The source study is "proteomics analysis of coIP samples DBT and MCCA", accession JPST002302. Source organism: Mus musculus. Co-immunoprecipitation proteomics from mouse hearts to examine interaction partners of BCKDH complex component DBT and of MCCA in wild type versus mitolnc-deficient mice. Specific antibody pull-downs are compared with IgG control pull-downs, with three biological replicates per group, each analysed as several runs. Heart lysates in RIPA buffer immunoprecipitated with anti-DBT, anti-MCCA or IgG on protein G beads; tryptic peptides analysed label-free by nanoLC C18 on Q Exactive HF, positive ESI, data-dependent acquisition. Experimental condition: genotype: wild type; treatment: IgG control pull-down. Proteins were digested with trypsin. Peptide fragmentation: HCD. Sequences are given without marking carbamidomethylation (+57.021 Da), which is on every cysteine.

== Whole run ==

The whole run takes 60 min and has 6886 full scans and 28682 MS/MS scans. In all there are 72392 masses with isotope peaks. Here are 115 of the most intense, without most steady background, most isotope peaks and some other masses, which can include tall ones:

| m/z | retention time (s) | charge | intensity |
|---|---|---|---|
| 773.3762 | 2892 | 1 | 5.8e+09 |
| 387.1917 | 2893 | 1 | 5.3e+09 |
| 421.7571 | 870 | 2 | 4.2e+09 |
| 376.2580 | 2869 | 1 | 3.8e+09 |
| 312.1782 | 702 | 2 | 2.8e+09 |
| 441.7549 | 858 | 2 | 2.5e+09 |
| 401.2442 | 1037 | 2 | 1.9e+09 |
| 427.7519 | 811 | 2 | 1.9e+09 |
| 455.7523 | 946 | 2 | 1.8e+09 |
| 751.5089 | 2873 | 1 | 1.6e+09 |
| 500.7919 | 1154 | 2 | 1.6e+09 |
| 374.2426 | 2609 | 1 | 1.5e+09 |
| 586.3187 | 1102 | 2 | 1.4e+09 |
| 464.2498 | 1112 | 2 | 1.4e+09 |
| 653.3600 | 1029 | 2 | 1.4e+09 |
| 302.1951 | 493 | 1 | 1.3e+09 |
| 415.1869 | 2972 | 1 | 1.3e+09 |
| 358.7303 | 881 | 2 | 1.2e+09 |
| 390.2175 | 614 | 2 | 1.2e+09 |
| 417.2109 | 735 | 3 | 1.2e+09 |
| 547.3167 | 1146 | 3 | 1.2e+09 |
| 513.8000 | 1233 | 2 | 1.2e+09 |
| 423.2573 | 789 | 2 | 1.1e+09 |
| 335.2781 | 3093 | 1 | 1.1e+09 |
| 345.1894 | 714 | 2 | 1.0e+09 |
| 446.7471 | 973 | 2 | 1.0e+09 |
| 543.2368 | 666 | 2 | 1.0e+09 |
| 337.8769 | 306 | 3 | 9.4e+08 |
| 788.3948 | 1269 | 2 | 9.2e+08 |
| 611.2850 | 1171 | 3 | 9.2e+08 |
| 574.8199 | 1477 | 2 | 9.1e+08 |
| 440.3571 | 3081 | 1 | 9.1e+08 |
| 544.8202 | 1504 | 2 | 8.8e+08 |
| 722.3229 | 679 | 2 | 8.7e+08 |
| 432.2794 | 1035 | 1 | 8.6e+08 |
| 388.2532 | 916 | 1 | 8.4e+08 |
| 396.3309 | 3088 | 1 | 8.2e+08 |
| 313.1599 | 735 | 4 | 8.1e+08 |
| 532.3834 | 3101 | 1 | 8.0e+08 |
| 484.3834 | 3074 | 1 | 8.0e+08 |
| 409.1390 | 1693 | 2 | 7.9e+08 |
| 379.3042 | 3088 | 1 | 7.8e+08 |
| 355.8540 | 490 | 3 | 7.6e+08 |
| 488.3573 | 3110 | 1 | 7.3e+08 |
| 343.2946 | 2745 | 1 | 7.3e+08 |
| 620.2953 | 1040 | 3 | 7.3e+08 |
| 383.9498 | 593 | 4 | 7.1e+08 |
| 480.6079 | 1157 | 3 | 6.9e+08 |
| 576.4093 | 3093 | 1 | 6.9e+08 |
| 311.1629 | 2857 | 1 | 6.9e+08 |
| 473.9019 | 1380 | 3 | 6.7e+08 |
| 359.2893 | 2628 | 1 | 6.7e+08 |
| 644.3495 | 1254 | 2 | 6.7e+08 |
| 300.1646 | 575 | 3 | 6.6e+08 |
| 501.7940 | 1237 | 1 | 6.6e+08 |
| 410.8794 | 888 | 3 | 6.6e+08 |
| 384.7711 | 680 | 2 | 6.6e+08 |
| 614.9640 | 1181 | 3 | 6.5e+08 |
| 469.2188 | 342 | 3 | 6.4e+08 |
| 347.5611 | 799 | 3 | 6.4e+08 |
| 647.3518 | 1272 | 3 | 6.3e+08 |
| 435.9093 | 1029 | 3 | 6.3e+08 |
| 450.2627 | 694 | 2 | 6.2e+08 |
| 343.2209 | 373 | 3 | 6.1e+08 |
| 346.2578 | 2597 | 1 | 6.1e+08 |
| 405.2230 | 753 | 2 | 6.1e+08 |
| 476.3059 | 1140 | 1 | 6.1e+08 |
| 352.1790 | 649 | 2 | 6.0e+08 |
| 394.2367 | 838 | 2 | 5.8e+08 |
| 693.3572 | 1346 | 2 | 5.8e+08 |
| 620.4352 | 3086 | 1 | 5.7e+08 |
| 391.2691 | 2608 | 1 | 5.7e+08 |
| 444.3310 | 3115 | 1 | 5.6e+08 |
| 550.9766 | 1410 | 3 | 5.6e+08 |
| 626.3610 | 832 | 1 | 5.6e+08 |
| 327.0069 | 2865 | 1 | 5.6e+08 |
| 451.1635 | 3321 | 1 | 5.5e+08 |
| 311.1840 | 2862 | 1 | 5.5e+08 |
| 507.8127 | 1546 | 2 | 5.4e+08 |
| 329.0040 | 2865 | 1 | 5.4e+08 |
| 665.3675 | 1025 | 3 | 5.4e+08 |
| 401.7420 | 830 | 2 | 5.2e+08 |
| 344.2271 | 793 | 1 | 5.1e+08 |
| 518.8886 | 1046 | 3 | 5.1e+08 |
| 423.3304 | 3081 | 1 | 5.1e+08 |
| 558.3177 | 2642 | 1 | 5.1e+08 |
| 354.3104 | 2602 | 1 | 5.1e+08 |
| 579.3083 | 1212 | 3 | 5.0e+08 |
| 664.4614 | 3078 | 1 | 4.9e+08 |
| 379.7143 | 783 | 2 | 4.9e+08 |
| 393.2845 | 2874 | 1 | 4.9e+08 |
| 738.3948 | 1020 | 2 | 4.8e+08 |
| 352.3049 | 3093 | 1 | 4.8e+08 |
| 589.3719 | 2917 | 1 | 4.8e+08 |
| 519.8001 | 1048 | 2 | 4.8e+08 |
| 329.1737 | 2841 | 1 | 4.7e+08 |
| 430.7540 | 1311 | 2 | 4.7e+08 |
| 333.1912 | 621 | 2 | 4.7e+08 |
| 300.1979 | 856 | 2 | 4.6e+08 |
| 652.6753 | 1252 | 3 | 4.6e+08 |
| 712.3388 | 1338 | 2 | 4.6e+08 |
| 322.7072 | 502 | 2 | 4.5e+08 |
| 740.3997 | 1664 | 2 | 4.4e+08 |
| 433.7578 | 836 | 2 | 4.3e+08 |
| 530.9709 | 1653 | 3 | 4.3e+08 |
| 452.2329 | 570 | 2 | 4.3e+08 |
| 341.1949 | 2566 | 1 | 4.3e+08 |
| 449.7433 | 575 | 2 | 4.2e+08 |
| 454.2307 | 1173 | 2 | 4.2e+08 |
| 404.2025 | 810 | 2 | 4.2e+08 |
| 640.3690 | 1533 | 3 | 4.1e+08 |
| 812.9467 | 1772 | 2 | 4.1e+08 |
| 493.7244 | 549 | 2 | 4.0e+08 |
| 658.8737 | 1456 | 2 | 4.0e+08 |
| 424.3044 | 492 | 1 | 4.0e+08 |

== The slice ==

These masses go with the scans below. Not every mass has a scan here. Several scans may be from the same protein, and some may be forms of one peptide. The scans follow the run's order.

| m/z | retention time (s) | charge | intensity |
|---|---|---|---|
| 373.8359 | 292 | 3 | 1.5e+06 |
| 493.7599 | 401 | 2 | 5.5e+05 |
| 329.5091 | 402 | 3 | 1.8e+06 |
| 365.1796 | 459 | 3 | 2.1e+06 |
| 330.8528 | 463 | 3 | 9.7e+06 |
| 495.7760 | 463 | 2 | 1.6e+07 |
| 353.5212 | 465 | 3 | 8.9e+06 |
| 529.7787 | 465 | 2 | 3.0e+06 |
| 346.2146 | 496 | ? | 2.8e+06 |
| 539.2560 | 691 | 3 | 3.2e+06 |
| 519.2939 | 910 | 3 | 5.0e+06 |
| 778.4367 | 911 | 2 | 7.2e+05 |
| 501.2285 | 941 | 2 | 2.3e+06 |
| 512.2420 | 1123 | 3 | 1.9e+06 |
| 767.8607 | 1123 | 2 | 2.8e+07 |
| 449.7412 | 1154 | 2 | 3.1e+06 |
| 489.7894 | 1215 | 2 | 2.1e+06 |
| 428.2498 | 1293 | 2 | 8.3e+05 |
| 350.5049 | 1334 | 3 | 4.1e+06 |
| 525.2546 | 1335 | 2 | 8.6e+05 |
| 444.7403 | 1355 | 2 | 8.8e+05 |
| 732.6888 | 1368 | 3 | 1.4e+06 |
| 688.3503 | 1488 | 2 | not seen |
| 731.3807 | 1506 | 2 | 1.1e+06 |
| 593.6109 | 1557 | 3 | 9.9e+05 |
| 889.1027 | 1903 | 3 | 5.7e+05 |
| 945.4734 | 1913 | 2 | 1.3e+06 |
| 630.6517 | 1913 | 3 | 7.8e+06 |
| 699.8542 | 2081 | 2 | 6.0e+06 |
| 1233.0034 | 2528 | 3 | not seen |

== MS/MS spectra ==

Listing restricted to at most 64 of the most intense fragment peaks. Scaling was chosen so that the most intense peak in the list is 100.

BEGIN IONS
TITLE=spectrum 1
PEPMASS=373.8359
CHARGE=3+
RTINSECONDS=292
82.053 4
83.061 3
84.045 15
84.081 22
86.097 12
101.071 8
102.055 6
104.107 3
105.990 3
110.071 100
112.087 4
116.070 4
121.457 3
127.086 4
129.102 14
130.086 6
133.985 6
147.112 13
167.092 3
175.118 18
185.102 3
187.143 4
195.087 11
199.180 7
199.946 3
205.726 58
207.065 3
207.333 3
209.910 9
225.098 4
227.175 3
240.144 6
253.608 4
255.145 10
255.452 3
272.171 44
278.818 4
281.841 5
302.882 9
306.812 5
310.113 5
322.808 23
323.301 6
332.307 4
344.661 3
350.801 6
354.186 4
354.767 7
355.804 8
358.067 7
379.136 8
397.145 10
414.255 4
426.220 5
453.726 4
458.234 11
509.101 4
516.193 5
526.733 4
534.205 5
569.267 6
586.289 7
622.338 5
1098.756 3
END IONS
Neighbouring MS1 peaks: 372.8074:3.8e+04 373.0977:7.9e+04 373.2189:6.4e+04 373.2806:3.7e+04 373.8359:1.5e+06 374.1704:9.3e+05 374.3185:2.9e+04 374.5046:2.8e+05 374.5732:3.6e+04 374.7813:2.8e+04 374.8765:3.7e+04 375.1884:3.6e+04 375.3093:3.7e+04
Peak assignments: [(175.118, "y1 +R"), (272.171, "y2 +P"), (458.234, "y4 +GE"), (586.289, "y5 +Q"), (195.087, "b2 +HG"), (310.113, "b3 +N[+0.9840]"), (397.145, "b4 +S"), (534.205, "b5 +H"), (255.145, "y2-17"), (569.267, "y5-17"), (379.136, "b4-18"), (516.193, "b5-18"), (167.092, "a2"), (225.098, "int(SH)"), (84.045, "imm. E-18"), (101.071, "imm. Q"), (102.055, "imm. E"), (110.071, "imm. H"), (112.087, "imm. R-17")]
ID: HGN[+0.9840]SHQGEPR - 99%
Protein: Keratin, type I cytoskeletal 10 (KRT10, P13645, Homo sapiens) (or a close relative), a common contaminant

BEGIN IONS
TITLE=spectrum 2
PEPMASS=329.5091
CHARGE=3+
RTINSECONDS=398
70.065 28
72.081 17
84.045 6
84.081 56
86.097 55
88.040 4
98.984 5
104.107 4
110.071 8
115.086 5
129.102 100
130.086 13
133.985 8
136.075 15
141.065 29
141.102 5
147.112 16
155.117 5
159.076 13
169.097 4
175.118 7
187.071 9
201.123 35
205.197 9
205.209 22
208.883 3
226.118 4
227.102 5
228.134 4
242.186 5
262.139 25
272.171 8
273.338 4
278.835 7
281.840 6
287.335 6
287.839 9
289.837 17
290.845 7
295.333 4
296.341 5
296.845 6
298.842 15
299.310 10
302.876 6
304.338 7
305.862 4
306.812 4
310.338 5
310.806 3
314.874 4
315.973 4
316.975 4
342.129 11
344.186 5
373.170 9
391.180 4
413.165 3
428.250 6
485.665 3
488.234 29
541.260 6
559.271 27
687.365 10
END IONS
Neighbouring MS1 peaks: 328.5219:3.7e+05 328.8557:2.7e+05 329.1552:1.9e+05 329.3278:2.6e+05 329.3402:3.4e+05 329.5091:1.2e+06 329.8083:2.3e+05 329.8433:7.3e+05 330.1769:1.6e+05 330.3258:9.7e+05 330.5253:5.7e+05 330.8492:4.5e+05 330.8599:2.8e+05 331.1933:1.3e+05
Peak assignments: [(147.112, "y1 +K"), (262.139, "y2 +D"), (391.180, "y3 +E"), (488.234, "y4 +P"), (559.271, "y5 +A"), (687.365, "y6 +K"), (344.186, "y6^2"), (187.071, "b2 +AD"), (428.250, "b4 +IK"), (129.102, "y1-18"), (130.086, "y1-17"), (373.170, "y3-18"), (541.260, "y5-18"), (159.076, "a2"), (342.129, "int(PED)"), (413.165, "int(APED)"), (70.065, "imm. P"), (84.045, "imm. E-18"), (84.081, "imm. K-17"), (86.097, "imm. L/I"), (88.040, "imm. D")]
ID: ADIKAPEDK - 99%
Protein: ATP synthase F(1) complex subunit gamma, mitochondrial (Atp5f1c, Q91VR2)

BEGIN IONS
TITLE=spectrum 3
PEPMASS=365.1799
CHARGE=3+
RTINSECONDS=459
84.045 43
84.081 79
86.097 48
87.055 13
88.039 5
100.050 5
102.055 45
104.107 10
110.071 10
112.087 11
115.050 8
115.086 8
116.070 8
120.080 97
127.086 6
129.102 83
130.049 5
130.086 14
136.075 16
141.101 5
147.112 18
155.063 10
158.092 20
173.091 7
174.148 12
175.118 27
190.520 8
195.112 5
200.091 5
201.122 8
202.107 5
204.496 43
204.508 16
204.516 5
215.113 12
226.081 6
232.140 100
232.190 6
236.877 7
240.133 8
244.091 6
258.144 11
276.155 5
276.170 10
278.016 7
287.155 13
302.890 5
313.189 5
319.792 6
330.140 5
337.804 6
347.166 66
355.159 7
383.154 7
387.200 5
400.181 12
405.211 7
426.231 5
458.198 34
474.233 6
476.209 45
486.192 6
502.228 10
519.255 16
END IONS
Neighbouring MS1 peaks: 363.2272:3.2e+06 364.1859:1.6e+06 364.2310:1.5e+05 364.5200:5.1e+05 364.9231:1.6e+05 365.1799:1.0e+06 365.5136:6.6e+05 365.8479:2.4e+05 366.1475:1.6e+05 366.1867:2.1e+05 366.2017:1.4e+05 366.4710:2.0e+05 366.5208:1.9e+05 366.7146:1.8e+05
Peak assignments: [(175.118, "y1 +R"), (232.140, "y2 +G"), (347.166, "y3 +D"), (476.209, "y4 +E"), (276.170, "b2 +FK"), (405.211, "b3 +E"), (519.255, "b4 +N"), (158.092, "y1-17"), (215.113, "y2-17"), (330.140, "y3-17"), (458.198, "y4-18"), (387.200, "b3-18"), (502.228, "b4-17"), (84.045, "imm. E-18"), (84.081, "imm. K-17"), (87.055, "imm. N"), (88.039, "imm. D"), (102.055, "imm. E"), (112.087, "imm. R-17"), (120.080, "imm. F")]
ID: FKENVEDGR - 98%
Protein: Dimethylaniline monooxygenase [N-oxide-forming] 2 (Fmo2, Q8K2I3)

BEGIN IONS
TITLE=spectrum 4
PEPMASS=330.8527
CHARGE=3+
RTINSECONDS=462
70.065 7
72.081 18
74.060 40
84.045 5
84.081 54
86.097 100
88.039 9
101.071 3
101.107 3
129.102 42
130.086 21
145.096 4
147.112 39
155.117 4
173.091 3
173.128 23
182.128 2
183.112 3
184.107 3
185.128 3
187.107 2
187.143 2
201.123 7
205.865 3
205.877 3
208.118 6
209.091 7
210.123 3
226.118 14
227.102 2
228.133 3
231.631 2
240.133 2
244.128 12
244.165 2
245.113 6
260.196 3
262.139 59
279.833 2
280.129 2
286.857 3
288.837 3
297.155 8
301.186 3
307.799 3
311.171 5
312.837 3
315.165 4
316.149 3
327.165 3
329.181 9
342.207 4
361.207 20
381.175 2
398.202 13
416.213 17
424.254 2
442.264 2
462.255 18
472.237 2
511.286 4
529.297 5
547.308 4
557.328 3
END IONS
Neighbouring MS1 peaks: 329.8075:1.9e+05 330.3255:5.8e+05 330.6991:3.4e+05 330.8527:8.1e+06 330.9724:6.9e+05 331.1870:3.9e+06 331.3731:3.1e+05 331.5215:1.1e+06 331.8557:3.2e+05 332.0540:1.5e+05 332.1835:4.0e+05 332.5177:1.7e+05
Peak assignments: [(147.112, "y1 +K"), (74.060, "y1^2"), (262.139, "y2 +D"), (361.207, "y3 +V"), (462.255, "y4 +T"), (231.631, "y4^2"), (244.128, "b2 +DK"), (315.165, "b3 +A"), (416.213, "b4 +T"), (529.297, "b5 +L"), (129.102, "y1-18"), (130.086, "y1-17"), (245.113, "y2-17"), (557.328, "y5-18"), (226.118, "b2-18"), (227.102, "b2-17"), (297.155, "b3-18"), (398.202, "b4-18"), (511.286, "b5-18"), (88.039, "a1"), (145.096, "int(AT-28)"), (173.091, "int(AT)"), (173.128, "int(TV-28)"), (183.112, "int(TV-18)"), (201.123, "int(TV)"), (301.186, "int(KAT)"), (316.149, "int(TVD)"), (72.081, "imm. V"), (84.081, "imm. K-17"), (86.097, "imm. L/I"), (101.107, "imm. K")]
ID: DKATLTVDK - 99%
Protein: Igh protein (Igh, Q2KHS9)

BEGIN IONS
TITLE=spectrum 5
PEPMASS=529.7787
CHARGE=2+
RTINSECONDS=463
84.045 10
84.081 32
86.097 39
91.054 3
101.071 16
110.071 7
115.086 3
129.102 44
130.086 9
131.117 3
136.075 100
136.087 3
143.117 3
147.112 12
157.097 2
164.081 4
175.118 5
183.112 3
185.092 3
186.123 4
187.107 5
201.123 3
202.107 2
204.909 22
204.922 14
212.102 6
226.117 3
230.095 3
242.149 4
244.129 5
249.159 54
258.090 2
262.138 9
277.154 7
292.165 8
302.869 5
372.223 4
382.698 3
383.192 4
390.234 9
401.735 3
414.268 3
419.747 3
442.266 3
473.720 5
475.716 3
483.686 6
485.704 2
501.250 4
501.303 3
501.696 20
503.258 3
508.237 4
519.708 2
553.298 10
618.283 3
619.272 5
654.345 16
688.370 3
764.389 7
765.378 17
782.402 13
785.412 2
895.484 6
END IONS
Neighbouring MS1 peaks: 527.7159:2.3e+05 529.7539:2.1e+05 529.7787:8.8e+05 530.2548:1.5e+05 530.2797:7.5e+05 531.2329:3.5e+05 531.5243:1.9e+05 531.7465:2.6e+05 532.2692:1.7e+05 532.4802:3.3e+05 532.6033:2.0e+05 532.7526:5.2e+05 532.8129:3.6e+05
Peak assignments: [(147.112, "y1 +K"), (262.138, "y2 +D"), (390.234, "y3 +K"), (553.298, "y4 +Y"), (654.345, "y5 +T"), (782.402, "y6 +Q"), (895.484, "y7 +L"), (277.154, "b2 +YL"), (129.102, "y1-18"), (130.086, "y1-17"), (244.129, "y2-18"), (372.223, "y3-18"), (764.389, "y6-18"), (765.378, "y6-17"), (382.698, "y6-18^2"), (383.192, "y6-17^2"), (249.159, "a2"), (242.149, "int(LQ)"), (292.165, "int(YK)"), (508.237, "int(TYKD)"), (84.045, "imm. Q-17"), (84.081, "imm. K-17"), (86.097, "imm. L/I"), (101.071, "imm. Q"), (136.075, "imm. Y")]
ID: YLQTYKDK - 99%
Protein: Sarcalumenin (Srl, Q7TQ48)

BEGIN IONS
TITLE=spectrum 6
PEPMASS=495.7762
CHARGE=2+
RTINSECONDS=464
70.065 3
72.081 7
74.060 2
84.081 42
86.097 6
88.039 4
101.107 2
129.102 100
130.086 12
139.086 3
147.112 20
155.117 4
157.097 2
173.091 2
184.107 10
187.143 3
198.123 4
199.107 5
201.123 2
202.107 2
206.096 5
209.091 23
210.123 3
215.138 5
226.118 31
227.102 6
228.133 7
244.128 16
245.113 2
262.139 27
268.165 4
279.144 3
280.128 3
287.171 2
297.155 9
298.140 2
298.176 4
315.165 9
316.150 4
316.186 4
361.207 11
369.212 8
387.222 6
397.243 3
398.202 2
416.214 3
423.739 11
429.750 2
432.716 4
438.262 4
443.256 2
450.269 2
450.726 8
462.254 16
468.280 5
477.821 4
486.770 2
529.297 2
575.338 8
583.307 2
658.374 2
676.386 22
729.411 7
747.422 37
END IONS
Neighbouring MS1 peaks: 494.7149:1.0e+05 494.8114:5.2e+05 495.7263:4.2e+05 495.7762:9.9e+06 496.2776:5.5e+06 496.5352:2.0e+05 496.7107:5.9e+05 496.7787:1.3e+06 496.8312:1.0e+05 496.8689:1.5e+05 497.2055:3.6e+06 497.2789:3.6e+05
Same neutral mass as scan 4, at another charge and at about the same time. Recurring here: scan 4's b2, b3, b4, b5, y1, y2, y3 and y4.
Peak assignments: [(147.112, "y1 +K"), (262.139, "y2 +D"), (361.207, "y3 +V"), (462.254, "y4 +T"), (575.338, "y5 +L"), (676.386, "y6 +T"), (747.422, "y7 +A"), (438.262, "y8^2 +K"), (244.128, "b2 +DK"), (315.165, "b3 +A"), (416.214, "b4 +T"), (529.297, "b5 +L"), (729.411, "b7 +TV"), (129.102, "y1-18"), (130.086, "y1-17"), (245.113, "y2-17"), (658.374, "y6-18"), (429.750, "y8-17^2"), (226.118, "b2-18"), (227.102, "b2-17"), (297.155, "b3-18"), (298.140, "b3-17"), (398.202, "b4-18"), (88.039, "a1"), (287.171, "a3"), (486.770, "precursor-18^2"), (173.091, "int(AT)"), (187.143, "int(TL-28)"), (201.123, "int(TV)"), (215.138, "int(TL)"), (298.176, "int(TLT-18)"), (316.150, "int(TVD)"), (316.186, "int(TLT)"), (387.222, "int(ATLT)"), (72.081, "imm. V"), (74.060, "imm. T"), (84.081, "imm. K-17"), (86.097, "imm. L/I"), (101.107, "imm. K")]
ID: DKATLTVDK - 99%
Protein: Igh protein (Igh, Q2KHS9)

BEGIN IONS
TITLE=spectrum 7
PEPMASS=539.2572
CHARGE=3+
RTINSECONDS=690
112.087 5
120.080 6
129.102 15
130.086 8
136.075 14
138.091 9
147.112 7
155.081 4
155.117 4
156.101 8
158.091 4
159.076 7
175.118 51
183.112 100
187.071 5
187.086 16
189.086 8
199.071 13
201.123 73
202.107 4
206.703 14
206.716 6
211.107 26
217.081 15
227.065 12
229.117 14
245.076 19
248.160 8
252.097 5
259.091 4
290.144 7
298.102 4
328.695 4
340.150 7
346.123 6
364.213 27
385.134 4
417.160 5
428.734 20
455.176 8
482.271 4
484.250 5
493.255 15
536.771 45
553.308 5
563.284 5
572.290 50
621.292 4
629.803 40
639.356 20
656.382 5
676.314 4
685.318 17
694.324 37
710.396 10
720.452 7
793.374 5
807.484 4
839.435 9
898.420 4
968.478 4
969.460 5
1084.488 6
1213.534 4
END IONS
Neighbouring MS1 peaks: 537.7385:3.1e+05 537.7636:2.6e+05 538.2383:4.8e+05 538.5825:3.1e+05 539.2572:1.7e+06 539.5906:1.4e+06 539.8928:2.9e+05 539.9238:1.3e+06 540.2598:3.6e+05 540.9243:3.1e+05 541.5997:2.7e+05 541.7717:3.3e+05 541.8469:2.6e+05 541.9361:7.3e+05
Peak assignments: [(175.118, "y1 +R"), (290.144, "y2 +D"), (656.382, "y5 +PLR"), (328.695, "y5^2"), (364.213, "y6^2 +A"), (428.734, "y7^2 +E"), (493.255, "y8^2 +E"), (536.771, "y9^2 +S"), (572.290, "y10^2 +A"), (629.803, "y11^2 +D"), (694.324, "y12^2 +E"), (229.117, "b2 +EV"), (158.091, "y1-17"), (639.356, "y5-17"), (710.396, "y6-17"), (839.435, "y7-17"), (968.478, "y8-17"), (484.250, "y8-18^2"), (563.284, "y10-18^2"), (621.292, "y11-17^2"), (685.318, "y12-18^2"), (211.107, "b2-18"), (340.150, "b3-18"), (455.176, "b4-18"), (201.123, "a2"), (159.076, "int(AS)"), (187.071, "int(DA)"), (189.086, "int(SE-28)"), (199.071, "int(SE-18)"), (217.081, "int(SE)"), (227.065, "int(ED-18)"), (245.076, "int(ED)"), (259.091, "int(EE)"), (346.123, "int(SEE)"), (417.160, "int(ASEE)"), (482.271, "int(PLRD)"), (112.087, "imm. R-17")]
ID: EVEDASEEAPLRDR - 99%
Protein: Sarcalumenin (Srl, Q7TQ48)

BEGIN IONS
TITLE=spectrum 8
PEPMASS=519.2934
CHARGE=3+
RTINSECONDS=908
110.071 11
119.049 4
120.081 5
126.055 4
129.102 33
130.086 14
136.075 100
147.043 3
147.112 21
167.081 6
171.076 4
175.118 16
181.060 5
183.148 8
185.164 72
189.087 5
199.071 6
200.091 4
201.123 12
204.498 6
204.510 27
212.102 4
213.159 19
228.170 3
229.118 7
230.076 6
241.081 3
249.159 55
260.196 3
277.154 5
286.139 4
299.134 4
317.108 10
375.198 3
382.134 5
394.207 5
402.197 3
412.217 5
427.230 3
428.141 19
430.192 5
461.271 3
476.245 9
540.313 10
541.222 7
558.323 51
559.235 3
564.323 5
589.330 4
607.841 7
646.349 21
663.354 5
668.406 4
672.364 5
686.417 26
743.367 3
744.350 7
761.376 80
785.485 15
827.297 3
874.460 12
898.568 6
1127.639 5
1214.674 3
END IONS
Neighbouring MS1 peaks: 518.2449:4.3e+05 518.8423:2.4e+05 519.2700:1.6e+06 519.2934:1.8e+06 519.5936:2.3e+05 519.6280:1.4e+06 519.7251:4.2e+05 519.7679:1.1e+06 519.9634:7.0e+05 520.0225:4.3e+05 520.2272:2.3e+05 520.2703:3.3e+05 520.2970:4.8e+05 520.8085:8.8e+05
Peak assignments: [(147.112, "y1 +K"), (260.196, "y2 +L"), (461.271, "y5 +GGS"), (558.323, "y6 +P"), (686.417, "y7 +K"), (785.485, "y8 +V"), (898.568, "y9 +L"), (1127.639, "y12 +GGD"), (564.323, "y12^2"), (1214.674, "y13 +S"), (607.841, "y13^2"), (672.364, "y14^2 +E"), (213.159, "b2 +LV"), (129.102, "y1-18"), (130.086, "y1-17"), (540.313, "y6-18"), (668.406, "y7-18"), (663.354, "y14-18^2"), (185.164, "a2"), (212.102, "int(PGG)"), (230.076, "int(GGD)"), (286.139, "int(GDL)"), (299.134, "int(PGGS)"), (317.108, "int(SGGD)"), (412.217, "int(PGGSL)")]
ID: LVESGGDLVKPGGSLK - 99%
Protein: Pterin-mimicking anti-idiotope heavy chain variable region (Q920E7)

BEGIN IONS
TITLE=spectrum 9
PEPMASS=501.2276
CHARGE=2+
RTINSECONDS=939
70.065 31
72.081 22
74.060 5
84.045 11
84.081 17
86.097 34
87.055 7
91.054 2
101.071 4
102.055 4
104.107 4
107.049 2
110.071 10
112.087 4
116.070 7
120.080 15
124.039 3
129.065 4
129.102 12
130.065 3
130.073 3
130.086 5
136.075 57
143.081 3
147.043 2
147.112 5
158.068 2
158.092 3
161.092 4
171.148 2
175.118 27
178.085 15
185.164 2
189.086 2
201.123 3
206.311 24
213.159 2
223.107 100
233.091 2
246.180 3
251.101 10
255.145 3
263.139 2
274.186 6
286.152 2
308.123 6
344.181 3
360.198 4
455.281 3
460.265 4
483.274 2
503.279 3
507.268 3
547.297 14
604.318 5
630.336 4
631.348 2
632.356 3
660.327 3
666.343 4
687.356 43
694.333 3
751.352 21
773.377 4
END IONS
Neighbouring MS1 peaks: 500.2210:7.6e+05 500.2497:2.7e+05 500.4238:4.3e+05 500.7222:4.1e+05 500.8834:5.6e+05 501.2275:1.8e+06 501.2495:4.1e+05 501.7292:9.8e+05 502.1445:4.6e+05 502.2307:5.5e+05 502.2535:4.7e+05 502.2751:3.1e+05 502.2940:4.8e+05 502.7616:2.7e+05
Peak assignments: [(175.118, "y1 +R"), (274.186, "y2 +V"), (460.265, "y3 +W"), (547.297, "y4 +S"), (694.333, "y5 +M[+15.9949]"), (751.352, "y6 +G"), (251.101, "b2 +SY"), (308.123, "b3 +G"), (158.092, "y1-17"), (630.336, "y5-64"), (687.356, "y6-64"), (233.091, "b2-18"), (223.107, "a2"), (286.152, "int(WV)"), (72.081, "imm. V"), (112.087, "imm. R-17"), (136.075, "imm. Y")]
ID: SYGM[+15.9949]SWVR - 99%
Protein: Pterin-mimicking anti-idiotope heavy chain variable region (Q920E7)

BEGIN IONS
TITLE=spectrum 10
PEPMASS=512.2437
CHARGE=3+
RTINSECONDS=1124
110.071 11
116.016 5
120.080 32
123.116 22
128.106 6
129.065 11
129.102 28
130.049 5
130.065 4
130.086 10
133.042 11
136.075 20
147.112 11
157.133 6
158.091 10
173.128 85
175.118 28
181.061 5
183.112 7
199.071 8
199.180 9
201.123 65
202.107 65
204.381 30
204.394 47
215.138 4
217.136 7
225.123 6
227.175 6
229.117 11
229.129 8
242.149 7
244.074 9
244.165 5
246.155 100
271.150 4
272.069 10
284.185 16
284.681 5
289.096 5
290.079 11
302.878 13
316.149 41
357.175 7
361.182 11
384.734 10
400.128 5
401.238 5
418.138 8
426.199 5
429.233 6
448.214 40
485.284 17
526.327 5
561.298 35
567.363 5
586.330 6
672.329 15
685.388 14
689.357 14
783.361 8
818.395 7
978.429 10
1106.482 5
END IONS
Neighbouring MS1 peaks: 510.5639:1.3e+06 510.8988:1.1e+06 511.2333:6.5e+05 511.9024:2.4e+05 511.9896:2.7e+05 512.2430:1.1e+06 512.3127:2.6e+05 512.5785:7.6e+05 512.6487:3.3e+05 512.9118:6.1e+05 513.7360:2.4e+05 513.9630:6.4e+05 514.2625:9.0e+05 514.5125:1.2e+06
Peak assignments: [(175.118, "y1 +R"), (246.155, "y2 +A"), (361.182, "y3 +D"), (448.214, "y4 +S"), (561.298, "y5 +L"), (689.357, "y6 +Q"), (818.395, "y7 +E"), (978.429, "y8 +C"), (1106.482, "y9 +Q"), (201.123, "b2 +SL"), (316.149, "b3 +D"), (429.233, "b4 +I"), (158.091, "y1-17"), (229.129, "y2-17"), (672.329, "y6-17"), (183.112, "b2-18"), (173.128, "a2"), (401.238, "a4"), (229.117, "int(LD)"), (242.149, "int(IQ)"), (272.069, "int(CE-18)"), (289.096, "int(QC)"), (290.079, "int(CE)"), (357.175, "int(DIQ)"), (400.128, "int(QCE-18)"), (418.138, "int(QCE)"), (133.042, "imm. C(cam)")]
ID: SLDIQCEQLSDAR - 99%
Protein: Ribonuclease inhibitor (Rnh1, Q91VI7)

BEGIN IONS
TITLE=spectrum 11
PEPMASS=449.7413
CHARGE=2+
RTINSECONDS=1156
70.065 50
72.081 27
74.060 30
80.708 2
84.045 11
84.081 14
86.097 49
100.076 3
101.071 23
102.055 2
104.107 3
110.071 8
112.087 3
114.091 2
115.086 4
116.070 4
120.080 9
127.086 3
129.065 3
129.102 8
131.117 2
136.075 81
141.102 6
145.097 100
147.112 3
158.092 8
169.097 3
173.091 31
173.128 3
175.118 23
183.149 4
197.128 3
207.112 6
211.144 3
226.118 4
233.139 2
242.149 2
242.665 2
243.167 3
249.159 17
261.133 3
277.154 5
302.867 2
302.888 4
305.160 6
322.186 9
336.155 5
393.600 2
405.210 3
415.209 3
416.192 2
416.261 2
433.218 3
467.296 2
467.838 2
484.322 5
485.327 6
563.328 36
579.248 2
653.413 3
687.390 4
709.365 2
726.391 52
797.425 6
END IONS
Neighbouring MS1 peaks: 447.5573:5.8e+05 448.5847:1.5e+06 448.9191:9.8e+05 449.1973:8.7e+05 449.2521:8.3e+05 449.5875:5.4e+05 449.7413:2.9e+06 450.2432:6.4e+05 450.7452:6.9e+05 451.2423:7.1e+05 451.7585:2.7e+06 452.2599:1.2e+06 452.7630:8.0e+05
Peak assignments: [(175.118, "y1 +R"), (322.186, "y2 +F"), (563.328, "y4 +LQ"), (726.391, "y5 +Y"), (797.425, "y6 +A"), (173.091, "b2 +TA"), (336.155, "b3 +Y"), (158.092, "y1-17"), (305.160, "y2-17"), (433.218, "y3-17"), (709.365, "y5-17"), (74.060, "a1"), (145.097, "a2"), (242.149, "int(LQ)"), (249.159, "int(YL-28)"), (277.154, "int(YL)"), (405.210, "int(YLQ)"), (84.045, "imm. Q-17"), (86.097, "imm. L/I"), (101.071, "imm. Q"), (112.087, "imm. R-17"), (120.080, "imm. F"), (136.075, "imm. Y")]
ID: TAYLQFR - 99%
Protein: Carnitine O-acetyltransferase (Crat, P47934)

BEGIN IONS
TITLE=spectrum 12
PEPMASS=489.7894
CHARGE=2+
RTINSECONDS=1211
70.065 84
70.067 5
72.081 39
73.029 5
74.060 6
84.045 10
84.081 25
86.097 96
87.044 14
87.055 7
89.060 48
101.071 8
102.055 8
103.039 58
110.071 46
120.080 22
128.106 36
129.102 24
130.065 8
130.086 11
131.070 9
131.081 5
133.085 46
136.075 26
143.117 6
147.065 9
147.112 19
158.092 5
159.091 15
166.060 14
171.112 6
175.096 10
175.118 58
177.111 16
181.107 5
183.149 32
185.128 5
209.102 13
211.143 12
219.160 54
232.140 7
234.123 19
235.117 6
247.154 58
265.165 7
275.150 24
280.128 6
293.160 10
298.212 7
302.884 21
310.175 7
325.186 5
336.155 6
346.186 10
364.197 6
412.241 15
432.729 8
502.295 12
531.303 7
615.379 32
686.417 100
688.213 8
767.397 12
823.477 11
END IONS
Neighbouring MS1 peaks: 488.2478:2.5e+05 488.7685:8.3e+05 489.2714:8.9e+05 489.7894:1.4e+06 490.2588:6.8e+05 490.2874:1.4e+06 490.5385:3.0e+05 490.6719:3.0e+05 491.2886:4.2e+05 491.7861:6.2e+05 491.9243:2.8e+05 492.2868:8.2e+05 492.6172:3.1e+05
Peak assignments: [(175.118, "y1 +R"), (502.295, "y4 +LVD"), (615.379, "y5 +L"), (686.417, "y6 +A"), (823.477, "y7 +H"), (412.241, "y7^2"), (293.160, "b2 +[+42.0106]-IH"), (364.197, "b3 +A"), (158.092, "y1-17"), (275.150, "b2-18"), (346.186, "b3-18"), (128.106, "a1"), (265.165, "a2"), (298.212, "int(ALL)"), (72.081, "imm. V"), (86.097, "imm. L/I"), (110.071, "imm. H")]
ID: [+42.0106]-IHALLVDR - 80%
Protein: Sarcalumenin (Srl, Q7TQ48), if the peptide is right

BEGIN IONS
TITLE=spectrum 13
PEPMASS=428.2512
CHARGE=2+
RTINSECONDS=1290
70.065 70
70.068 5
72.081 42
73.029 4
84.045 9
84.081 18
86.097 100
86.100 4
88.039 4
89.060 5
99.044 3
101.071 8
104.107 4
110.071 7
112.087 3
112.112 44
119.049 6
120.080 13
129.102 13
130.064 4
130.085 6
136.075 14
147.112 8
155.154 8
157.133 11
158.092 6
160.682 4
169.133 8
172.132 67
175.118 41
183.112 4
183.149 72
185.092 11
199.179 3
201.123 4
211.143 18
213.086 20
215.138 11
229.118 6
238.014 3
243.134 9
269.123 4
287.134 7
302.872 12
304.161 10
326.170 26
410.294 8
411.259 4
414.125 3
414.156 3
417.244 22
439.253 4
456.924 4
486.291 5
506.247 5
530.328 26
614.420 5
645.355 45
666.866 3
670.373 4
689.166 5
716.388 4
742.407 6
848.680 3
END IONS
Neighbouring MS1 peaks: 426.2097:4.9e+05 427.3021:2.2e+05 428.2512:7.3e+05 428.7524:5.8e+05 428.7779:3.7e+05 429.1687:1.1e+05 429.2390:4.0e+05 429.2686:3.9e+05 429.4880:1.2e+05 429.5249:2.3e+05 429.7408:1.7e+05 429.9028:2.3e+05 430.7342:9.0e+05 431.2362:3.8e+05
Peak assignments: [(175.118, "y1 +R"), (304.161, "y2 +E"), (417.244, "y3 +I"), (530.328, "y4 +L"), (645.355, "y5 +D"), (716.388, "y6 +A"), (211.143, "b2 +[+26.0157]-LA"), (326.170, "b3 +D"), (439.253, "b4 +L"), (158.092, "y1-17"), (287.134, "y2-17"), (112.112, "a1"), (183.149, "a2"), (411.259, "a4"), (201.123, "int(DL-28)"), (215.138, "int(IE-28)"), (229.118, "int(DL)"), (243.134, "int(IE)"), (84.045, "imm. E-18"), (86.097, "imm. L/I"), (88.039, "imm. D"), (112.087, "imm. R-17")]
ID: [+26.0157]-LADLIER - 85%
Protein: Aldehyde dehydrogenase, mitochondrial (Aldh2, P47738) (or a close relative)

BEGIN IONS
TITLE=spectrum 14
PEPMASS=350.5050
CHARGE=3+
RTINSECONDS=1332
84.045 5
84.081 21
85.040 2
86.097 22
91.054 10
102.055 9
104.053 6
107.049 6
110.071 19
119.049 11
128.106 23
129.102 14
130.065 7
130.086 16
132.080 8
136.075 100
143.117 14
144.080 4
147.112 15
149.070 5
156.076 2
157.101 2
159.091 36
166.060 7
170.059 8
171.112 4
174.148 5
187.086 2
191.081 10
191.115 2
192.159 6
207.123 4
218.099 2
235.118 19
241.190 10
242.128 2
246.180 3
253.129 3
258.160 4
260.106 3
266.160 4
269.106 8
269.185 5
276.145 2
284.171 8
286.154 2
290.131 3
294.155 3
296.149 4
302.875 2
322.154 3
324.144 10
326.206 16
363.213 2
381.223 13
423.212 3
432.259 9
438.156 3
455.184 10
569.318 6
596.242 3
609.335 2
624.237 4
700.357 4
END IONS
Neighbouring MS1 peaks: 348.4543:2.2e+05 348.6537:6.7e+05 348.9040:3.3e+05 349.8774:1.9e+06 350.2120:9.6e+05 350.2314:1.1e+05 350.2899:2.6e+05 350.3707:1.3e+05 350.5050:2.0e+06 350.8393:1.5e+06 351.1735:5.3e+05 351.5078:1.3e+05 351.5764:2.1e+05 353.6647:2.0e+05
Peak assignments: [(147.112, "y1 +K"), (246.180, "y2 +V"), (432.259, "y3 +W"), (569.318, "y4 +H"), (700.357, "y5 +M"), (296.149, "y6^3 +W"), (129.102, "y1-18"), (130.086, "y1-17"), (322.154, "a2"), (423.212, "int(HWV)"), (455.184, "int(WMH)"), (84.081, "imm. K-17"), (104.053, "imm. M"), (110.071, "imm. H"), (136.075, "imm. Y"), (159.091, "imm. W")]
ID: YWMHWVK - 98%
Protein: HC protein (HC, A0A0C6E3V3) (or a close relative)

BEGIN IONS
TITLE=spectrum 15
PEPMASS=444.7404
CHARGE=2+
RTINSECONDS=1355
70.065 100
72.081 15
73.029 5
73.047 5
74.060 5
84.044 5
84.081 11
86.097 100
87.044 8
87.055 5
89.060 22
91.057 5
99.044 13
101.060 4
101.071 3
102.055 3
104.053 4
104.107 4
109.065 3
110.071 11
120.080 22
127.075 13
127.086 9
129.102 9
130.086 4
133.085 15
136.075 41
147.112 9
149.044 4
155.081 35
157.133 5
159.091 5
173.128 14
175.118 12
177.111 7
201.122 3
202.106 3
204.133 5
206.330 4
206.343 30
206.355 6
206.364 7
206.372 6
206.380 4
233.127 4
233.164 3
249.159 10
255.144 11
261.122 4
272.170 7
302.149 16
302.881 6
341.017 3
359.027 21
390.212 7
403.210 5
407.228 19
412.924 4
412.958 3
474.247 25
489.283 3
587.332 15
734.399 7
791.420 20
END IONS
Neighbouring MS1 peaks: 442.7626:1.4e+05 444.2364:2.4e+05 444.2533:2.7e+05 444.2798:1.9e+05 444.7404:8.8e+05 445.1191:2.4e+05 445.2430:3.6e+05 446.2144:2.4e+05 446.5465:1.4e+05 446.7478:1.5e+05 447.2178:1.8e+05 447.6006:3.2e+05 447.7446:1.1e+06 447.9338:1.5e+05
Peak assignments: [(175.118, "y1 +R"), (272.170, "y2 +P"), (403.210, "y3 +M"), (474.247, "y4 +A"), (587.332, "y5 +L"), (734.399, "y6 +F"), (791.420, "y7 +G"), (155.081, "b2 +PG"), (302.149, "b3 +F"), (255.144, "y2-17"), (127.086, "a2"), (70.065, "imm. P"), (86.097, "imm. L/I"), (104.053, "imm. M"), (120.080, "imm. F")]
ID: PGFLAMPR - 99%
Protein: Perilipin-1 (Plin1, Q8CGN5)

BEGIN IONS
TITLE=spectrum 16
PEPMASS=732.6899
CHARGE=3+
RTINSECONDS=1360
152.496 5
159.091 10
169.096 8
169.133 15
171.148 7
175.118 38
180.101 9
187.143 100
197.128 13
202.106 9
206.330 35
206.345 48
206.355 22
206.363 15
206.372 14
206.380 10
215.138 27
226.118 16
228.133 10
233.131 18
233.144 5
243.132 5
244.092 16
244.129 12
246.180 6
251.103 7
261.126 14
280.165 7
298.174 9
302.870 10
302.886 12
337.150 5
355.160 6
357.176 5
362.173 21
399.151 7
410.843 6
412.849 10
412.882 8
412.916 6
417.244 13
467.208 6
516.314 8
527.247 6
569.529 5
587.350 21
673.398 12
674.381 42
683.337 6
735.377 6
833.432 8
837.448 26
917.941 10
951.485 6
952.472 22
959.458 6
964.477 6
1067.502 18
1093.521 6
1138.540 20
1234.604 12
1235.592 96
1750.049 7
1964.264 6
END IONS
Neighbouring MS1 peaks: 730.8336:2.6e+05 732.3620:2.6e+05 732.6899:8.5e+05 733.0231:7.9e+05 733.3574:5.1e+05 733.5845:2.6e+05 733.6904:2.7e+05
Peak assignments: [(175.118, "y1 +R"), (417.244, "y3 +LQ[+0.9840]"), (516.314, "y4 +V"), (587.350, "y5 +A"), (674.381, "y6 +S"), (837.448, "y7 +Y"), (952.472, "y8 +D"), (1067.502, "y9 +D"), (1138.540, "y10 +A"), (1235.592, "y11 +P"), (917.941, "y16^2"), (215.138, "b2 +TL"), (362.173, "b3 +M[+15.9949]"), (197.128, "b2-18"), (298.174, "b3-64"), (187.143, "a2"), (169.096, "int(PA)"), (228.133, "int(LN)"), (233.131, "int(LM[+15.9949]-28)"), (243.132, "int(LQ[+0.9840])"), (244.092, "int(NE)"), (244.129, "int(DK)"), (251.103, "int(YS)"), (261.126, "int(LM[+15.9949])"), (357.176, "int(LNE)"), (399.151, "int(PADD)")]
ID: TLM[+15.9949]LNEDKPADDYSAVLQ[+0.9840]R - 98%
Protein: Sarcalumenin (Srl, Q7TQ48)

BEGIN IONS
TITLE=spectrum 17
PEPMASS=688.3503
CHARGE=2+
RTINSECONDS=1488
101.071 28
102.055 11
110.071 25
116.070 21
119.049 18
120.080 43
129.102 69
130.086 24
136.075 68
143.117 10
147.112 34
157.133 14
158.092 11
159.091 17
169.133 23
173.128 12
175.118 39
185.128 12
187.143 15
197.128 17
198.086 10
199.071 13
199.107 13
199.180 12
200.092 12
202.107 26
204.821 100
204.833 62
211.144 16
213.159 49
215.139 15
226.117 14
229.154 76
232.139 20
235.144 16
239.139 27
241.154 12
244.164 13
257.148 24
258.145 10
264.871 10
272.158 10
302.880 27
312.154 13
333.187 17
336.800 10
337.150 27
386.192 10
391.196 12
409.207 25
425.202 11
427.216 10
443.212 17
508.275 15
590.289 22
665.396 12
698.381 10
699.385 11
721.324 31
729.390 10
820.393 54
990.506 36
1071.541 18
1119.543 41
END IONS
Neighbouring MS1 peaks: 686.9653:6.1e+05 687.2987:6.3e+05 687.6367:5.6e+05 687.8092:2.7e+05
Peak assignments: [(175.118, "y1 +R"), (333.187, "y3 +SA"), (590.289, "y6 +AAD"), (721.324, "y7 +M"), (820.393, "y8 +V"), (990.506, "y10 +GI"), (1119.543, "y11 +E"), (257.148, "b2 +[+42.0106]-TI"), (386.192, "b3 +E"), (443.212, "b4 +G"), (158.092, "y1-17"), (239.139, "b2-18"), (425.202, "b4-18"), (116.070, "a1"), (229.154, "a2"), (102.055, "imm. E")]
ID: [+42.0106]-TIEGIVMAADSAR - 75%
Protein: Sarcalumenin (Srl, Q7TQ48), if the peptide is right

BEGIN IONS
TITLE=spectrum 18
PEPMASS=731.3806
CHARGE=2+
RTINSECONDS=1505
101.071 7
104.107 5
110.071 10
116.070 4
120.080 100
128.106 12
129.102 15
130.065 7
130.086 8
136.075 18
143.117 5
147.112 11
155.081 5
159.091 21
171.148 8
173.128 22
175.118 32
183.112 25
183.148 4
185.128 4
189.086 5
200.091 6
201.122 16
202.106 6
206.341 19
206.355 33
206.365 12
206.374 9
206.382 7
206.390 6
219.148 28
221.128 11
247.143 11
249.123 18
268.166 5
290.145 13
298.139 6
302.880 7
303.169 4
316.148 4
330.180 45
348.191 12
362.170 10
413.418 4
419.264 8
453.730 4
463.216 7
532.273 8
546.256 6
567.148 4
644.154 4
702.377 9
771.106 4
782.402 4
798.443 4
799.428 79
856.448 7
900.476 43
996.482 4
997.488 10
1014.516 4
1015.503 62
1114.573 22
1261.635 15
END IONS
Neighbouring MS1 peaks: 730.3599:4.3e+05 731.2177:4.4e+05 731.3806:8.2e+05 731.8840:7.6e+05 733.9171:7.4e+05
Peak assignments: [(175.118, "y1 +R"), (290.145, "y2 +N[+0.9840]"), (532.273, "y4 +IE"), (702.377, "y6 +GI"), (799.428, "y7 +P"), (900.476, "y8 +T"), (1015.503, "y9 +D"), (1114.573, "y10 +V"), (1261.635, "y11 +F"), (201.122, "b2 +VT"), (348.191, "b3 +F"), (782.402, "y7-17"), (997.488, "y9-18"), (183.112, "b2-18"), (330.180, "b3-18"), (173.128, "a2"), (155.081, "int(PG)"), (219.148, "int(FV-28)"), (221.128, "int(TF-28)"), (247.143, "int(FV)"), (249.123, "int(TF)"), (268.166, "int(PGI)"), (298.139, "int(VDT-18)"), (316.148, "int(VDT)"), (362.170, "int(FVD)"), (463.216, "int(TFVD)"), (120.080, "imm. F")]
ID: VTFVDTPGIIEN[+0.9840]R - 99%
Protein: Sarcalumenin (Srl, Q7TQ48)

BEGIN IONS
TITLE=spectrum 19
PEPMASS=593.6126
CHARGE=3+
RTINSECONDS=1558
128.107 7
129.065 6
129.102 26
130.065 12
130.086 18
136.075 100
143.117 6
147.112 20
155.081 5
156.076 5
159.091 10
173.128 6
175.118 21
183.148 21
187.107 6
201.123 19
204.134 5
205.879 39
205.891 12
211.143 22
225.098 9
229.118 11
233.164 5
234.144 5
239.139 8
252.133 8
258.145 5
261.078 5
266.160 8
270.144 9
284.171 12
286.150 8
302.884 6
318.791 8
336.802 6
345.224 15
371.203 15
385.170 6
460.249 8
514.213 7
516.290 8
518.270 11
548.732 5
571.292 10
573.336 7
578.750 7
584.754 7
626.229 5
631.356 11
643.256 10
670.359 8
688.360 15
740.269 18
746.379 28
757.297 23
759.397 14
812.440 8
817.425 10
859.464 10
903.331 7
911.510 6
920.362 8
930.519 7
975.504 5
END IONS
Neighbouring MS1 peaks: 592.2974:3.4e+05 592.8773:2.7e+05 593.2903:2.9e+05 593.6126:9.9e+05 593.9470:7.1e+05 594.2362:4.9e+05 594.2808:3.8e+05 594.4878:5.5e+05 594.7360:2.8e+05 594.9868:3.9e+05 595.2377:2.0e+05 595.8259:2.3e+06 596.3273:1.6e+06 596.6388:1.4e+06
Peak assignments: [(147.112, "y1 +K"), (284.171, "y2 +H"), (371.203, "y3 +S"), (518.270, "y4 +F"), (631.356, "y5 +L"), (746.379, "y6 +D"), (859.464, "y7 +L"), (270.144, "b2 +[+26.0157]-KD"), (385.170, "b3 +D"), (514.213, "b4 +E"), (643.256, "b5 +E"), (757.297, "b6 +N"), (920.362, "b7 +Y"), (129.102, "y1-18"), (130.086, "y1-17"), (266.160, "y2-18"), (252.133, "b2-18"), (626.229, "b5-17"), (740.269, "b6-17"), (903.331, "b7-17"), (201.123, "int(LD-28)"), (225.098, "int(SH)"), (229.118, "int(LD)"), (136.075, "imm. Y")]
ID: [+26.0157]-KDDEENYLDLFSHK - 85%
Protein: KH domain-containing, RNA-binding, signal transduction-associated protein 1 (Khdrbs1, Q60749)

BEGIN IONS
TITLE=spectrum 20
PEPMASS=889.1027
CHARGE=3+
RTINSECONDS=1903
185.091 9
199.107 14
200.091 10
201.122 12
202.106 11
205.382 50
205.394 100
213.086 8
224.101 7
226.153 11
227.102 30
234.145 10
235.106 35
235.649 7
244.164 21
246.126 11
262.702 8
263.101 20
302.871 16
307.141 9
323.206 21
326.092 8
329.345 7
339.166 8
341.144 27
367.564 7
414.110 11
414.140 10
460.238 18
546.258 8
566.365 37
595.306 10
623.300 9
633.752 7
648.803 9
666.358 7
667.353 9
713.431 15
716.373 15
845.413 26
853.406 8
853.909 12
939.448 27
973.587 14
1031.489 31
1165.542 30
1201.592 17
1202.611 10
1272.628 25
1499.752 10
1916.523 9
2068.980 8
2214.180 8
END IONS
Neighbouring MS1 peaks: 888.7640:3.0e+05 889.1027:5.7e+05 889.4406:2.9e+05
Peak assignments: [(939.448, "y9"), (1165.542, "y11 +PE"), (213.086, "b2 +Q[-17.0265]T"), (716.373, "b7"), (845.413, "b8 +E"), (1031.489, "b9 +W"), (1201.592, "b11 +IG"), (1272.628, "b12 +A"), (185.091, "a2")]
ID: Q[-17.0265]TPVHGLEWIGAIDPETGGTAYNQK - 35%
Protein: Immunoglobulin heavy variable 1-15 (Ighv1-15, A0A0A6YXA5), if the peptide is right

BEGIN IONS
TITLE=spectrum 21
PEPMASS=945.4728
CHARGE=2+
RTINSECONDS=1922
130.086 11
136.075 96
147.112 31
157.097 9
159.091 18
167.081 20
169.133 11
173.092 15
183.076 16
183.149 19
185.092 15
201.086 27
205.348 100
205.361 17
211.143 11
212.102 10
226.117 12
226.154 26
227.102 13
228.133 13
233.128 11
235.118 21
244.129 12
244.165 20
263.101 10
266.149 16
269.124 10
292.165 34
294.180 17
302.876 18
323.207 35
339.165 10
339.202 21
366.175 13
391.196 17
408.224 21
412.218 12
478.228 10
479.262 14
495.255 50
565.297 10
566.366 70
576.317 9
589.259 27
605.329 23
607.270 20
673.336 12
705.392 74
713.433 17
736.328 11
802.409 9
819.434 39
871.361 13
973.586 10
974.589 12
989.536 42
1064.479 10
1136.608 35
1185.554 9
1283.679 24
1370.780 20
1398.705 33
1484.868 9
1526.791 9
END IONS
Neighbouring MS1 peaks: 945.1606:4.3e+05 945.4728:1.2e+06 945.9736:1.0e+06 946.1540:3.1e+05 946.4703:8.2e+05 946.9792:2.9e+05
Peak assignments: [(147.112, "y1 +K"), (294.180, "y2 +F"), (408.224, "y3 +N"), (495.255, "y4 +S"), (705.392, "y6 +PI"), (819.434, "y7 +N"), (989.536, "y9 +GI"), (1136.608, "y10 +F"), (1283.679, "y11 +F"), (1398.705, "y12 +D"), (1526.791, "y13 +K"), (201.086, "b2 +EA"), (607.270, "b5 +YKD"), (1185.554, "b10"), (130.086, "y1-17"), (391.196, "y3-17"), (478.228, "y4-17"), (802.409, "y7-17"), (183.076, "b2-18"), (589.259, "b5-18"), (736.328, "b6-18"), (173.092, "a2"), (183.149, "int(PI-28)"), (211.143, "int(PI)"), (212.102, "int(NP)"), (228.133, "int(IN)"), (244.129, "int(KD)"), (263.101, "int(DF)"), (292.165, "int(YK)"), (412.218, "int(NPIS)"), (136.075, "imm. Y")]
ID: EAYKDFFGINPISNFK - 99%
Protein: Sarcalumenin (Srl, Q7TQ48)

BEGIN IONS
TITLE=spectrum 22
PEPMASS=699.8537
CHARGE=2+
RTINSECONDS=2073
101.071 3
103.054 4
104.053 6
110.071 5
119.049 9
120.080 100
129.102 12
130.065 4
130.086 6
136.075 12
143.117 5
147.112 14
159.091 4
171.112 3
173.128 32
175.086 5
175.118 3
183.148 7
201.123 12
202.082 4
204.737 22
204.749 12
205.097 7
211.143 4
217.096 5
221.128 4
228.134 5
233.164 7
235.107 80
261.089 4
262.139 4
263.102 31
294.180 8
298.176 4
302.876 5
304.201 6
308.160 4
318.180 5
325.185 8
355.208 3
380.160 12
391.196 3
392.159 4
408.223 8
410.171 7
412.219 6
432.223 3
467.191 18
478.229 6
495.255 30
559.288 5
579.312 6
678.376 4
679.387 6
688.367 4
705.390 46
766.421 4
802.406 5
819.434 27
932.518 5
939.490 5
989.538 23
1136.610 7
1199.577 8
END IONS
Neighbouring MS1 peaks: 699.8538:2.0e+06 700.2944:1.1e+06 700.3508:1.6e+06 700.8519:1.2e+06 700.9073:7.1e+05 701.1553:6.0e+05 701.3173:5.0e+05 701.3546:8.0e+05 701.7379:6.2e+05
Compared with scan 21, this peptide measures about 491.24 Da lighter. The peaks in common include that scan's y1, y2, y3, y4, y6, y7, y9 and y10.
Peak assignments: [(147.112, "y1 +K"), (294.180, "y2 +F"), (408.223, "y3 +N"), (495.255, "y4 +S"), (705.390, "y6 +PI"), (819.434, "y7 +N"), (932.518, "y8 +I"), (989.538, "y9 +G"), (1136.610, "y10 +F"), (263.102, "b2 +DF"), (410.171, "b3 +F"), (467.191, "b4 +G"), (129.102, "y1-18"), (130.086, "y1-17"), (391.196, "y3-17"), (478.229, "y4-17"), (688.367, "y6-17"), (802.406, "y7-17"), (392.159, "b3-18"), (235.107, "a2"), (143.117, "int(GI-28)"), (171.112, "int(GI)"), (183.148, "int(PI-28)"), (202.082, "int(SN)"), (205.097, "int(FG)"), (211.143, "int(PI)"), (228.134, "int(IN)"), (298.176, "int(PIS)"), (318.180, "int(FGI)"), (325.185, "int(INP)"), (412.219, "int(NPIS)"), (432.223, "int(FGIN)"), (559.288, "int(PISNF)"), (120.080, "imm. F")]
ID: DFFGINPISNFK - 99%
Protein: Sarcalumenin (Srl, Q7TQ48)
Probably mixed in: TVMENFVAFVDK, 2+, precursor 700.35. Ions: b2 201.123, y2 262.139, y5 579.312, y6 678.376, y8 939.490, y10 1199.577

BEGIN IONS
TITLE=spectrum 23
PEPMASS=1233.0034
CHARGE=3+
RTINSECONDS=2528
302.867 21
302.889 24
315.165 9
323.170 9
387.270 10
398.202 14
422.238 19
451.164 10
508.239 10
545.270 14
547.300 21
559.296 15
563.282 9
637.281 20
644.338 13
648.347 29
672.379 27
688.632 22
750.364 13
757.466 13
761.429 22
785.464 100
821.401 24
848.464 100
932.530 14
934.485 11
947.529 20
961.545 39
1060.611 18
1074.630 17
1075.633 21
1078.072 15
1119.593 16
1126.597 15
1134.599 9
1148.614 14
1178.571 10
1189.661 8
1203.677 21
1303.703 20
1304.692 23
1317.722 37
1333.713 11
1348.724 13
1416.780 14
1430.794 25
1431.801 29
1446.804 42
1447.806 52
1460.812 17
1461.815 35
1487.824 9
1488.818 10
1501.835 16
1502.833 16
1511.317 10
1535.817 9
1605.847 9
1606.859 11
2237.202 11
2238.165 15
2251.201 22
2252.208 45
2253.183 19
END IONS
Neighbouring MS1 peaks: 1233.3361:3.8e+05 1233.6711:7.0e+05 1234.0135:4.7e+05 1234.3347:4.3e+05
Peak assignments: [(387.270, "y3 +LVR"), (547.300, "y4 +C"), (648.347, "y5 +T"), (761.429, "y6 +L"), (848.464, "y7 +S"), (961.545, "y8 +L"), (1074.630, "y9 +L"), (1203.677, "y10 +E"), (1317.722, "y11 +N"), (1430.794, "y12 +L"), (1501.835, "y13 +A"), (2251.201, "y20"), (1333.713, "b12"), (1446.804, "b13 +L"), (1348.724, "y24-17^2"), (644.338, "b6-18"), (315.165, "int(TVN)"), (323.170, "int(PPQ)"), (422.238, "int(PPQV)"), (508.239, "int(PPPSE)"), (559.296, "int(PPQVH)"), (637.281, "int(PPPSEE)"), (672.379, "int(PPQVHL)"), (1075.633, "y9 iso1"), (1431.801, "y12 iso1"), (1447.806, "b13 iso1"), (1502.833, "y13 iso1"), (2252.208, "y20 iso1")]
ID: VTVNTFPPQVHLLPPPSEELALNELLSLTCLVR - 90%
Protein: a variant or close relative of Igh protein (Igh-VJ558, Q99KA4)

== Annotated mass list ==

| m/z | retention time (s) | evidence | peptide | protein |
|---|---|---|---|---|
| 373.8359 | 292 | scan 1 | HGN[+0.9840]SHQGEPR | KRT10 of Homo sapiens (or a close relative), a contaminant |
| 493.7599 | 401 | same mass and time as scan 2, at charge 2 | ADIKAPEDK | Atp5f1c |
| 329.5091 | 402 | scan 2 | ADIKAPEDK | Atp5f1c |
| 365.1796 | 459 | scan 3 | FKENVEDGR | Fmo2 |
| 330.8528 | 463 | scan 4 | DKATLTVDK | Igh |
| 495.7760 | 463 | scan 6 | DKATLTVDK | Igh |
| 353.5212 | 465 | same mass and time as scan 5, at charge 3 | YLQTYKDK | Srl |
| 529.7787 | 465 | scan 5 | YLQTYKDK | Srl |
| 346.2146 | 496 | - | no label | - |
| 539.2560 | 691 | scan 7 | EVEDASEEAPLRDR | Srl |
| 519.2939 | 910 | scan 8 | LVESGGDLVKPGGSLK | Pterin-mimicking anti-idiotope heavy chain variable region (Q920E7) |
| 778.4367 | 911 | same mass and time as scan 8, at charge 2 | LVESGGDLVKPGGSLK | Pterin-mimicking anti-idiotope heavy chain variable region (Q920E7) |
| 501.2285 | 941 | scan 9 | SYGM[+15.9949]SWVR | Pterin-mimicking anti-idiotope heavy chain variable region (Q920E7) |
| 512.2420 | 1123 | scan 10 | SLDIQCEQLSDAR | Rnh1 |
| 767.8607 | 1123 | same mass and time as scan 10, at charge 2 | SLDIQCEQLSDAR | Rnh1 |
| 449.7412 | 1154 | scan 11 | TAYLQFR | Crat |
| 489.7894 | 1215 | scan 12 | [+42.0106]-IHALLVDR (uncertain) | Srl, if the peptide is right |
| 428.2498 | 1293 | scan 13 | [+26.0157]-LADLIER | Aldh2 (or a close relative) |
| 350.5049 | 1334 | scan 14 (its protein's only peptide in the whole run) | YWMHWVK | HC protein (A0A0C6E3V3) (or a close relative) (rests on one peptide) |
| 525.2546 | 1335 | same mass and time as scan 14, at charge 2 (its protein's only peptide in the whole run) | YWMHWVK | HC protein (A0A0C6E3V3) (or a close relative) (rests on one peptide) |
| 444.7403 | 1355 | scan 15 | PGFLAMPR | Plin1 |
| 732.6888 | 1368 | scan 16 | TLM[+15.9949]LNEDKPADDYSAVLQ[+0.9840]R | Srl |
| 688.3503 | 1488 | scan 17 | [+42.0106]-TIEGIVMAADSAR (uncertain) | Srl, if the peptide is right |
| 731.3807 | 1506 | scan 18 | VTFVDTPGIIEN[+0.9840]R | Srl |
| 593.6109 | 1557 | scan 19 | [+26.0157]-KDDEENYLDLFSHK | Khdrbs1 |
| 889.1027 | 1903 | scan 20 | Q[-17.0265]TPVHGLEWIGAIDPETGGTAYNQK (only a guess) | Ighv1-15, if the peptide is right |
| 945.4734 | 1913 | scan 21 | EAYKDFFGINPISNFK | Srl |
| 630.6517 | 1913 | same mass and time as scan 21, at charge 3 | EAYKDFFGINPISNFK | Srl |
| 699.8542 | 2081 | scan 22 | DFFGINPISNFK | Srl |
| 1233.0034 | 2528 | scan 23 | VTVNTFPPQVHLLPPPSEELALNELLSLTCLVR | a variant or close relative of Igh-VJ558 |

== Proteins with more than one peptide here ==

- Scans 5, 7, 16, 18, 21 and 22: 6 peptides of Sarcalumenin (Srl, Q7TQ48). These scans cover residues 21-34, 40-58, 185-197, 349-356 and 398-413 of its 472 residues. Scans 12 and 17 may belong here too.
- Scans 8 and 9: 2 peptides of Pterin-mimicking anti-idiotope heavy chain variable region (Q920E7). These scans cover residues 4-19 and 31-38 of its 119 residues.